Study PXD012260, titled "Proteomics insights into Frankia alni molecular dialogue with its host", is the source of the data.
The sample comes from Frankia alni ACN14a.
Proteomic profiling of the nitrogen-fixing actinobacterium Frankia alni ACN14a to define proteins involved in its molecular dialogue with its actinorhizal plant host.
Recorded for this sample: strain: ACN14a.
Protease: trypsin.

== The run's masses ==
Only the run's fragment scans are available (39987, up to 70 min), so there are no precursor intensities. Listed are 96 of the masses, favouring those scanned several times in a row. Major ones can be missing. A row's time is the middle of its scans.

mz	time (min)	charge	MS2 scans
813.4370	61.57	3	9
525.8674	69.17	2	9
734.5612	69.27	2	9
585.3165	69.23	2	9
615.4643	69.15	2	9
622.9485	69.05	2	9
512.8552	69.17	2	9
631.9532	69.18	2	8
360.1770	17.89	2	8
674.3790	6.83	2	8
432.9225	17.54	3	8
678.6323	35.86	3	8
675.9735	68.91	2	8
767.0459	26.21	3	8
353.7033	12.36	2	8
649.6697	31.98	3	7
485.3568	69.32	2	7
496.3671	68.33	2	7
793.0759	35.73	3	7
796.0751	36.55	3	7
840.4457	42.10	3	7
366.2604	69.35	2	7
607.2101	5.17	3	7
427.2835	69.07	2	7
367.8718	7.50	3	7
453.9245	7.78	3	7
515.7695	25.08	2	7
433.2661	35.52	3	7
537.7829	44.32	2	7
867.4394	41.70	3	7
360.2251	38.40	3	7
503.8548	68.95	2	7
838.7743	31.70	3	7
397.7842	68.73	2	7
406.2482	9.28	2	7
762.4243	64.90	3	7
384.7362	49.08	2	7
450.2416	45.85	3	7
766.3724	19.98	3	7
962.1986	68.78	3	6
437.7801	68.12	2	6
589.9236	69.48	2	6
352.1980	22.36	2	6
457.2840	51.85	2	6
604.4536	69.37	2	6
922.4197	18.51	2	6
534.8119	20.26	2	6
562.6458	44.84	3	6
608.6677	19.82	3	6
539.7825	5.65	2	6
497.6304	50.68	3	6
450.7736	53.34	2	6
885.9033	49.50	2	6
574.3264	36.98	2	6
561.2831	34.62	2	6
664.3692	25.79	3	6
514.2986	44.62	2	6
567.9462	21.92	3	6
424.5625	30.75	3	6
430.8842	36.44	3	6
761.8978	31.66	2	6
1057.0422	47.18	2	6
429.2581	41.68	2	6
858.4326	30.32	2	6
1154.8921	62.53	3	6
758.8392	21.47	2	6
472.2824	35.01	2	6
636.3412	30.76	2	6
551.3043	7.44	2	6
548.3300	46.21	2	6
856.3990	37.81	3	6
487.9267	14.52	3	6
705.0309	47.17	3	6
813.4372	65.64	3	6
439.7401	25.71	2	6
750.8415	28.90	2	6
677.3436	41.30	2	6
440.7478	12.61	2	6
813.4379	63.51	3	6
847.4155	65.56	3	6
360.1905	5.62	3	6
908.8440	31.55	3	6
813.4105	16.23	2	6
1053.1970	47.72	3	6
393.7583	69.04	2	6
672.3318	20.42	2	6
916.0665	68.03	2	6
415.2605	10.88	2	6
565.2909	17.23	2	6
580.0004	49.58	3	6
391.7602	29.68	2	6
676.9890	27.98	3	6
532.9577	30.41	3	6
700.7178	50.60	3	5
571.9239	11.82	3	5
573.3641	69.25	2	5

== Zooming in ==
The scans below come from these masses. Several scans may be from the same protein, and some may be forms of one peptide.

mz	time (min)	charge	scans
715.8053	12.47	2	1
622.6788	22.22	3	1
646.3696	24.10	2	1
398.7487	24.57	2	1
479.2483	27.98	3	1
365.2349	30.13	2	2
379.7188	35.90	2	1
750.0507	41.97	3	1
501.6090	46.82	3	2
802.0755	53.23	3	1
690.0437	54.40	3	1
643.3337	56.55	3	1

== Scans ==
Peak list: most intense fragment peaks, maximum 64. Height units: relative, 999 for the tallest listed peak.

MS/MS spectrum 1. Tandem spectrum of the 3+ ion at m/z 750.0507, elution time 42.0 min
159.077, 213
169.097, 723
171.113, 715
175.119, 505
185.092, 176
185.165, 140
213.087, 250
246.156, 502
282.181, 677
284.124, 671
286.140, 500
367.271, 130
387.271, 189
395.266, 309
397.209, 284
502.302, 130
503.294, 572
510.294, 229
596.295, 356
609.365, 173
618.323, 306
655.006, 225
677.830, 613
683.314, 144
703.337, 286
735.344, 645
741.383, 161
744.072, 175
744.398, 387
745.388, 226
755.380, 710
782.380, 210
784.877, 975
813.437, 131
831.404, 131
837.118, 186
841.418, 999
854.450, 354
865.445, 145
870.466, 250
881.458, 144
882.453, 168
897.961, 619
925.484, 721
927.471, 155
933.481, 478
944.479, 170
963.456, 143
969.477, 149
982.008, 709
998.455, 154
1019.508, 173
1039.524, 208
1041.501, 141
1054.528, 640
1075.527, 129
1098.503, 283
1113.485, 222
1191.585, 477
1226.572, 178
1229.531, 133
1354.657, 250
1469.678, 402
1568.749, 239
Labelled peaks: {"175.119": "y1+", "503.294": "y4+", "618.323": "y5+", "755.380": "y6+", "854.450": "y7+", "925.484": "y8+", "1054.528": "y9+", "1191.585": "y10+", "596.295": "y10++", "1354.657": "y11+", "677.830": "y11++", "1469.678": "y12+", "735.344": "y12++", "1568.749": "y13+", "784.877": "y13++", "841.418": "y14++", "897.961": "y15++", "933.481": "y16++", "982.008": "y17++", "655.006": "y17+++", "1039.524": "y18++", "171.113": "b2+", "286.140": "b3+", "169.097": "int(PA)", "185.092": "int(DP-CO)", "213.087": "int(DP)", "282.181": "int(PAL)", "284.124": "int(ADP)", "395.266": "int(PALL)", "397.209": "int(DPAL)", "609.365": "int(PALLVD)"}
Peptide candidates: {"VADPALLVDYHEAVHDQTVR": 0.99}

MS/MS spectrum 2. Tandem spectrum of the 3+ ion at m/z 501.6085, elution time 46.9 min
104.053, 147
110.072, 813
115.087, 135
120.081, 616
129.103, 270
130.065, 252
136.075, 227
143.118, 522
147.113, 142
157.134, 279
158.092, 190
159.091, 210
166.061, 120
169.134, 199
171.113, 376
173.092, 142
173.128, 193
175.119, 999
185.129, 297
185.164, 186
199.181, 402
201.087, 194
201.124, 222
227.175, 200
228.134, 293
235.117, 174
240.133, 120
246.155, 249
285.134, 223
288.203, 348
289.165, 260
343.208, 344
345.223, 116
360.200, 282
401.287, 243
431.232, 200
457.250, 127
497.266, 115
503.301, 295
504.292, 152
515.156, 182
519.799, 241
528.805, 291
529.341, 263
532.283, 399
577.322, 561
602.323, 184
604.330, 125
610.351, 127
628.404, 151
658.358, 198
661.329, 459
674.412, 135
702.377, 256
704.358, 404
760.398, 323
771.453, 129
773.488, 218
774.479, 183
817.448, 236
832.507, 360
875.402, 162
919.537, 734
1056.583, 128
Labelled peaks: {"175.119": "y1+", "288.203": "y2+", "401.287": "y3+", "529.341": "y4+", "832.507": "y7+", "919.537": "y8+", "1056.583": "y9+", "528.805": "y9++", "702.377": "y12++", "171.113": "b2+", "875.402": "b8+", "158.092": "y1-NH3+", "519.799": "y9-H2O++", "143.118": "a2+", "110.072": "immonium H", "120.081": "immonium F"}
Peptide candidates: {"VAEFHSGFVQLIR": 0.99}

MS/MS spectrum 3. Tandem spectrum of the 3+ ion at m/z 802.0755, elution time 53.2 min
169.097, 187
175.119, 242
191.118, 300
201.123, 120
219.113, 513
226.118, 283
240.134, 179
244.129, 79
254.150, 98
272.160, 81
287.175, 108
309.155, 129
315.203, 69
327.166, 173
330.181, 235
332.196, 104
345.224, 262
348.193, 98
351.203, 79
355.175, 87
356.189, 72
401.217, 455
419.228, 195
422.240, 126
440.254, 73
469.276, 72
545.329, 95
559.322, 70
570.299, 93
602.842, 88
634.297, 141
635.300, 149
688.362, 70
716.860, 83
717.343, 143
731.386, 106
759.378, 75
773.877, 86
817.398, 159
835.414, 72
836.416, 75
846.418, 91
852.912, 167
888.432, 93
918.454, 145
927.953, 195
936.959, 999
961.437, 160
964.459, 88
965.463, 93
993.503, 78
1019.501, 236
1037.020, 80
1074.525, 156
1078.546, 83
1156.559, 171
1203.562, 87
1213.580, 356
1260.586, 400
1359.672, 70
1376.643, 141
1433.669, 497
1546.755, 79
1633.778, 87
Labelled peaks: {"175.119": "y1+", "345.224": "y3+", "559.322": "y5+", "688.362": "y6+", "817.398": "y7+", "918.454": "y8+", "1019.501": "y9+", "1156.559": "y10+", "1213.580": "y11+", "1376.643": "y12+", "1433.669": "y13+", "717.343": "y13++", "1546.755": "y14+", "773.877": "y14++", "1633.778": "y15+", "852.912": "y16++", "888.432": "y17++", "936.959": "y18++", "993.503": "y19++", "1037.020": "y20++", "219.113": "b2+", "332.196": "b3+", "419.228": "b4+", "927.953": "y18-H2O++", "401.217": "b4-H2O+", "191.118": "a2+", "169.097": "int(PA)", "201.123": "int(LS)", "240.134": "int(PAA)", "254.150": "int(ALS-H2O)", "272.160": "int(ALS)", "327.166": "int(PAAS)", "440.254": "int(PAASI)"}
Peptide candidates: {"FALSLPAASIGYGHTTEEVDAVR": 0.99}

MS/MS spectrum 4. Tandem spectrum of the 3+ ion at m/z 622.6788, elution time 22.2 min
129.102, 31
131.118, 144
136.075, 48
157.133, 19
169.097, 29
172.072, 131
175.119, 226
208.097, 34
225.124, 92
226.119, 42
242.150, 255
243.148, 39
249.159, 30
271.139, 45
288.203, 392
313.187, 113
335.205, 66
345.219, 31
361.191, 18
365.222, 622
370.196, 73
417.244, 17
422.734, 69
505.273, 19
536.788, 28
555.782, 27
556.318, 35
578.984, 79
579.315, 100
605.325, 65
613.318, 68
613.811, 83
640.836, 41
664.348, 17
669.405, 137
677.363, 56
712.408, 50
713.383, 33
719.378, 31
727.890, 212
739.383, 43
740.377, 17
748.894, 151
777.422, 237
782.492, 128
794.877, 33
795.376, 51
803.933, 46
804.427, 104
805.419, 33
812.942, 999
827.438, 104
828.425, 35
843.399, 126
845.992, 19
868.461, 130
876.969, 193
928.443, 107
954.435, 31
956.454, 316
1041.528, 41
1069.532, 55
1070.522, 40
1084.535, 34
Labelled peaks: {"345.219": "y3+", "669.405": "y6+", "335.205": "y6++", "782.492": "y7+", "677.363": "y12++", "727.890": "y13++", "777.422": "y14++", "812.942": "y15++", "876.969": "y16++", "242.150": "b2+", "313.187": "b3+", "1084.535": "b10+", "129.102": "y1-H2O+", "719.378": "y13-NH3++", "803.933": "y15-H2O++", "804.427": "y15-NH3++", "868.461": "y16-NH3++", "225.124": "b2-NH3+", "169.097": "int(PA)"}
Peptide candidates: {"IQAVTANRDDIPARPTK": 0.99}

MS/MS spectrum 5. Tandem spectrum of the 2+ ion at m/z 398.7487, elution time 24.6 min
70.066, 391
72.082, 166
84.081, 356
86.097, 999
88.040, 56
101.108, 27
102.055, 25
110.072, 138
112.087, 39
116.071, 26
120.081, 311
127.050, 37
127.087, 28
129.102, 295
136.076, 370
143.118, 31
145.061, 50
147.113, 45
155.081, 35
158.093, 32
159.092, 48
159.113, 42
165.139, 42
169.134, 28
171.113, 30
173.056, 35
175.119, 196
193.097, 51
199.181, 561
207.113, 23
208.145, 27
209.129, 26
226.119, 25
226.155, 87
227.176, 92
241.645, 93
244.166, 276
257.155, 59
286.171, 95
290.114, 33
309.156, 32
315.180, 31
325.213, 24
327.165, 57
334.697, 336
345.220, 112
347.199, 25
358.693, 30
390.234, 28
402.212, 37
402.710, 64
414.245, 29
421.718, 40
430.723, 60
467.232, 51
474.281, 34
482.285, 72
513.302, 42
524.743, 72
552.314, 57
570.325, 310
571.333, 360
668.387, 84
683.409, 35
Labelled peaks: {"147.113": "y1+", "244.166": "y2+", "513.302": "y5+", "257.155": "y5++", "570.325": "y6+", "683.409": "y7+", "227.176": "b2+", "129.102": "y1-H2O+", "226.155": "y2-H2O+", "552.314": "y6-H2O+", "199.181": "a2+", "390.234": "precursor-NH3++", "226.119": "int(GPA)", "327.165": "int(GPAT)", "70.066": "immonium P", "84.081": "immonium K-NH3", "86.097": "immonium L/I", "101.108": "immonium K"}
Peptide candidates: {"LLGPATPK": 0.99}

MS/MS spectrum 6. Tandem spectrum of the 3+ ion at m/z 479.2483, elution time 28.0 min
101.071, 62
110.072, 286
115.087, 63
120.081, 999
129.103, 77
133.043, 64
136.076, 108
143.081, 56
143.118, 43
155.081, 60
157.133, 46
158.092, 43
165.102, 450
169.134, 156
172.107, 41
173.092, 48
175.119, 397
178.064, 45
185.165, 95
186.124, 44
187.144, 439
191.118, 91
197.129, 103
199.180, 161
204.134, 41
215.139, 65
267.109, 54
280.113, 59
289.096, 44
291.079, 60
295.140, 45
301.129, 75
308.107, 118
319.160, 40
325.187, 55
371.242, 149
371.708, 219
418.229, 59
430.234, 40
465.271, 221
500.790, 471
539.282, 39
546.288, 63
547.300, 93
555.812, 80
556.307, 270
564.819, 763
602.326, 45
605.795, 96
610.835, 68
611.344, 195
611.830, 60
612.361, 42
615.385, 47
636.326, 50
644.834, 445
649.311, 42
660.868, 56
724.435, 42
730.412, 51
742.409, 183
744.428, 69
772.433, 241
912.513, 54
Labelled peaks: {"175.119": "y1+", "371.242": "y3+", "186.124": "y3++", "465.271": "y8++", "500.790": "y9++", "564.819": "y10++", "644.834": "y11++", "308.107": "b2+", "158.092": "y1-NH3+", "912.513": "y8-NH3+", "555.812": "y10-H2O++", "556.307": "y10-NH3++", "636.326": "y11-NH3++", "280.113": "a2+", "169.134": "int(PV-CO)", "187.144": "int(IT-CO)", "197.129": "int(PV)", "215.139": "int(IT)", "289.096": "int(C[Carbamidomethyl]Q)", "101.071": "immonium Q", "120.081": "immonium F", "133.043": "immonium C(cam)"}
Peptide candidates: {"FC[Carbamidomethyl]QAGMITRPVR": 0.99}

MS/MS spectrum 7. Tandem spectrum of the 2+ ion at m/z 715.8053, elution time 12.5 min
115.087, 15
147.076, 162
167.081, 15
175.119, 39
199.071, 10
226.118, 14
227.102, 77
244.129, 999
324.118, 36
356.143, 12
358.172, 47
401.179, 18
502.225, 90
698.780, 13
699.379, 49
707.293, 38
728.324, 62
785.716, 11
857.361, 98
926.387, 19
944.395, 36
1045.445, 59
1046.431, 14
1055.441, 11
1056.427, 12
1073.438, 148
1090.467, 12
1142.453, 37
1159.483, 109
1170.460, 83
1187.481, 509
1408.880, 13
Labelled peaks: {"147.076": "y1+", "244.129": "y2+", "358.172": "y3+", "1159.483": "y10+", "401.179": "b3+", "502.225": "b4+", "728.324": "b6+", "857.361": "b7+", "944.395": "b8+", "1073.438": "b9+", "1187.481": "b10+", "226.118": "y2-H2O+", "227.102": "y2-NH3+", "1142.453": "y10-NH3+", "926.387": "b8-H2O+", "1170.460": "b10-NH3+", "1045.445": "a9+", "707.293": "precursor-NH3++", "356.143": "int(PEE)"}
Peptide candidates: {"RDETPEESENPQ": 0.99}

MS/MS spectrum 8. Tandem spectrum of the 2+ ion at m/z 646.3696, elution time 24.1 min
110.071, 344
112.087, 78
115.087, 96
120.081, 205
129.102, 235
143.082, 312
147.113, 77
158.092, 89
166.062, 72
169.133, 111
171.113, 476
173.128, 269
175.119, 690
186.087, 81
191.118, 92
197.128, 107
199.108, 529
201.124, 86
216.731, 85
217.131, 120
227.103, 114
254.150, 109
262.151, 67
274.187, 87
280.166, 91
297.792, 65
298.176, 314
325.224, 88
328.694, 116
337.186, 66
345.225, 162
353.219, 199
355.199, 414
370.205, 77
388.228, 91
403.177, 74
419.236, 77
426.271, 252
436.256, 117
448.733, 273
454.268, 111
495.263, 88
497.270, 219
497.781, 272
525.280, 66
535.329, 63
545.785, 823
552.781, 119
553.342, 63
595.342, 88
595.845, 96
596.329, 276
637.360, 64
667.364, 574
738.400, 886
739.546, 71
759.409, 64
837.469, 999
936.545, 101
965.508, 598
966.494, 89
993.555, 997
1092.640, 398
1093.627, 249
Labelled peaks: {"175.119": "y1+", "274.187": "y2+", "388.228": "y4+", "525.280": "y5+", "596.329": "y6+", "667.364": "y7+", "738.400": "y8+", "837.469": "y9+", "419.236": "y9++", "936.545": "y10+", "993.555": "y11+", "1092.640": "y12+", "595.342": "y13++", "199.108": "b2+", "298.176": "b3+", "355.199": "b4+", "454.268": "b5+", "553.342": "b6+", "158.092": "y1-NH3+", "280.166": "b3-H2O+", "337.186": "b4-H2O+", "436.256": "b5-H2O+", "535.329": "b6-H2O+", "171.113": "a2+", "426.271": "a5+", "637.360": "precursor-NH3++", "115.087": "int(AA-CO)", "143.082": "int(AA)", "169.133": "int(PV-CO)", "197.128": "int(PV)", "254.150": "int(PVG)", "353.219": "int(PVGV)", "110.071": "immonium H", "112.087": "immonium R-NH3", "595.845": "y13++ M+1"}
Peptide candidates: {"TPVGVVAAAHGGVR picked at isotope +1": 0.99}

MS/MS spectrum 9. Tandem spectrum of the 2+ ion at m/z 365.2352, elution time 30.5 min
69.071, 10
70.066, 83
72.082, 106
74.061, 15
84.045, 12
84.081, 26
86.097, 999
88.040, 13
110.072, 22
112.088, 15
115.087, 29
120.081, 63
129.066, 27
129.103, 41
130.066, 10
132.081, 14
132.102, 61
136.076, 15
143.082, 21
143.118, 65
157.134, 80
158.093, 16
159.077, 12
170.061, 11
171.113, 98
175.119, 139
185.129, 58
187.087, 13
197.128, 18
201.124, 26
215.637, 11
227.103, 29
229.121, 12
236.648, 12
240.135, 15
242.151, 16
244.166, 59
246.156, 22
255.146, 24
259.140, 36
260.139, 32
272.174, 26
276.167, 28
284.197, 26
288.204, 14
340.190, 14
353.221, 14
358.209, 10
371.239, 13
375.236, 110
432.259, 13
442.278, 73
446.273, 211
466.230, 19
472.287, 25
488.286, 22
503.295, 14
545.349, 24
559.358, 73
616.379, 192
Labelled peaks: {"175.119": "y1+", "276.167": "y2+", "375.236": "y3+", "446.273": "y4+", "559.358": "y5+", "616.379": "y6+", "171.113": "b2+", "284.197": "b3+", "158.093": "y1-NH3+", "259.140": "y2-NH3+", "358.209": "y3-NH3+", "143.118": "a2+", "157.134": "int(LA-CO)", "185.129": "int(LA)", "201.124": "int(VT)", "242.151": "int(GLA)", "72.082": "immonium V", "74.061": "immonium T", "86.097": "immonium L/I", "112.088": "immonium R-NH3"}
Peptide candidates: {"LGLAVTR": 0.99}

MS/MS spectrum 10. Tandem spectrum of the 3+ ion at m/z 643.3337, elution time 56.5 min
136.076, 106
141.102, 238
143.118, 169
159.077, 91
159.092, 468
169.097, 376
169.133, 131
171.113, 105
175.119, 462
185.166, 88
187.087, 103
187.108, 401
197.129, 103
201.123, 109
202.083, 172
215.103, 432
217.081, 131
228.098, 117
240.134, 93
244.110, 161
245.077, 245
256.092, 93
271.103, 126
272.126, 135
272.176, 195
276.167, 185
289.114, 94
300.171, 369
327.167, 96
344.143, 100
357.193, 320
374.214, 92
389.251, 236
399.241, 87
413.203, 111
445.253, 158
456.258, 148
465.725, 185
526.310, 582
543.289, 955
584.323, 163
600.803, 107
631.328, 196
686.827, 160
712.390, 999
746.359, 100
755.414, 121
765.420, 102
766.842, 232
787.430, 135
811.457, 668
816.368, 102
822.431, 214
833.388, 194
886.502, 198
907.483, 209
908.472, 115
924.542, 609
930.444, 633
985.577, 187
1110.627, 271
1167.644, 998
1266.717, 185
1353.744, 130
Labelled peaks: {"175.119": "y1+", "276.167": "y2+", "389.251": "y3+", "526.310": "y4+", "712.390": "y5+", "811.457": "y6+", "924.542": "y7+", "1110.627": "y8+", "1167.644": "y9+", "584.323": "y9++", "1266.717": "y10+", "1353.744": "y11+", "215.103": "b2+", "272.126": "b3+", "187.108": "a2+", "159.077": "int(GT)", "202.083": "int(SN)", "244.110": "int(GW)", "271.103": "int(SNS-H2O)", "272.176": "int(WL-CO)", "289.114": "int(SNS)", "300.171": "int(WL)", "357.193": "int(GWL)", "399.241": "int(WLV)", "456.258": "int(VGWL)", "159.092": "immonium W"}
Peptide candidates: {"VDGTSNSVGWLVWHLTR picked at isotope +1": 0.99}

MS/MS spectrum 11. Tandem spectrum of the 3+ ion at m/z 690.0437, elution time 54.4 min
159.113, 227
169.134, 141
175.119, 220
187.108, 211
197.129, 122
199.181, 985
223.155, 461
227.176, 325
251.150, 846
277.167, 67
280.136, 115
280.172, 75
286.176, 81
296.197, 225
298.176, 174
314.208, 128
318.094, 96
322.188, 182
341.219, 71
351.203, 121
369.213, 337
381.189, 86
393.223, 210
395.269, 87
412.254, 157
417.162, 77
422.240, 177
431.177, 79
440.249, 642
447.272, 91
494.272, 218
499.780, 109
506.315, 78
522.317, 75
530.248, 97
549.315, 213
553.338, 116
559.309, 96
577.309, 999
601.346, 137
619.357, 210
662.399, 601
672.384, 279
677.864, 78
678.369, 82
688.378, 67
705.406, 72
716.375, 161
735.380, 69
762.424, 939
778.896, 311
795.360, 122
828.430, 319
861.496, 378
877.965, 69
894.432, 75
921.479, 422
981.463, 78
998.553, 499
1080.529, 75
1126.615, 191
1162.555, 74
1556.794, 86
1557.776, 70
Labelled peaks: {"175.119": "y1+", "506.315": "y4+", "705.406": "y6+", "762.424": "y7+", "861.496": "y8+", "998.553": "y9+", "499.780": "y9++", "1126.615": "y10+", "677.864": "y12++", "735.380": "y13++", "1556.794": "y14+", "778.896": "y14++", "828.430": "y15++", "877.965": "y16++", "921.479": "y17++", "227.176": "b2+", "314.208": "b3+", "688.378": "y6-NH3+", "296.197": "b3-H2O+", "395.269": "b4-H2O+", "199.181": "a2+", "286.176": "int(SVV)", "318.094": "int(SDD)", "417.162": "int(VSDD)", "431.177": "int(SDDL)", "678.369": "y12++ M+1"}
Peptide candidates: {"LISVVSDDLQHVGQAAFLR": 0.99}

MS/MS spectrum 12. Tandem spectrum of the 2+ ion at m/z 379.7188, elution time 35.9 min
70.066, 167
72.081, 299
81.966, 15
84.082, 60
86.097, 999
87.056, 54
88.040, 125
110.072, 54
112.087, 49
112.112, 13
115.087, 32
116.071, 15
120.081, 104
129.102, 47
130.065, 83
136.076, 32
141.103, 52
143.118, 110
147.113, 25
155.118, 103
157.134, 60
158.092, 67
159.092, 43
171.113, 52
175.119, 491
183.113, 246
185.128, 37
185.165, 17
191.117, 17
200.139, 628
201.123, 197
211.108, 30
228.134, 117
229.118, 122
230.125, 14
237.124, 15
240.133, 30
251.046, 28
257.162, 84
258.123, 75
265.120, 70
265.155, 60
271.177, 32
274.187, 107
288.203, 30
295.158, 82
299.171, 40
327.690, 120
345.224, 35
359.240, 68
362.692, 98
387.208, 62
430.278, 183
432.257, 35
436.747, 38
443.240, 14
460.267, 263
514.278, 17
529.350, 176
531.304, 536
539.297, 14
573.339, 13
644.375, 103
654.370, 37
Labelled peaks: {"175.119": "y1+", "460.267": "y3+", "531.304": "y4+", "171.113": "b2+", "228.134": "b3+", "299.171": "b4+", "158.092": "y1-NH3+", "443.240": "y3-NH3+", "514.278": "y4-NH3+", "143.118": "a2+", "200.139": "a3+", "271.177": "a4+", "72.081": "immonium V", "112.087": "immonium R-NH3"}
Peptide candidates: {"VAGARER": 0.75, "anything else": 0.25}

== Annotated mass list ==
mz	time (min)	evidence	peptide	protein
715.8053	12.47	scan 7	RDETPEESENPQ	Transcriptional regulatory protein TetR family (Q0RSC8)
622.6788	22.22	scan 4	IQAVTANRDDIPARPTK	Fe-S oxidoreductase (Q0RPG2)
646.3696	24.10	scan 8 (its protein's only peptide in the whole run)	TPVGVVAAAHGGVR picked at isotope +1	Nonspecific lipid-transfer protein (Q0RG70) (rests on one peptide)
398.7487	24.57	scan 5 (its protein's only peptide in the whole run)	LLGPATPK	Winged helix DNA-binding domain-containing protein (Q0RI83) (rests on one peptide)
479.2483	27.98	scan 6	FC[Carbamidomethyl]QAGMITRPVR	Fe-S oxidoreductase (Q0RPG2)
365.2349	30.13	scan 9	LGLAVTR	Transcriptional regulatory protein TetR family (Q0RSC8)
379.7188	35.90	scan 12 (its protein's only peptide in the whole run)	VAGARER (uncertain)	Magnesium-chelatase (Mg-protoporphyrin IX chelatase) (Mg-chelatase subunit D) (Q0RDQ0), if the peptide is right (rests on one peptide)
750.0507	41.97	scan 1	VADPALLVDYHEAVHDQTVR	DUF664 domain-containing protein (Q0REE8)
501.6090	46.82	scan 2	VAEFHSGFVQLIR	Transcriptional regulatory protein TetR family (Q0RSC8)
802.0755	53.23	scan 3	FALSLPAASIGYGHTTEEVDAVR	DUF664 domain-containing protein (Q0REE8)
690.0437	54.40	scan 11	LISVVSDDLQHVGQAAFLR	DUF664 domain-containing protein (Q0REE8)
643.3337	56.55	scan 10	VDGTSNSVGWLVWHLTR picked at isotope +1	DUF664 domain-containing protein (Q0REE8)

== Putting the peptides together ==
- Scans 1, 3, 10 and 11: 4 peptides of DUF664 domain-containing protein (FRAAL5529, Q0REE8). These scans cover residues 34-50, 75-117 and 145-163 of its 171 residues.
- Scans 2, 7 and 9: 3 peptides of Transcriptional regulatory protein TetR family (FRAAL0868, Q0RSC8). These scans cover residues 137-149 and 205-223 of its 223 residues.
- Scans 4 and 6: 2 peptides of Fe-S oxidoreductase (FRAAL1921, Q0RPG2). These scans cover residues 252-268 and 309-320 of its 722 residues.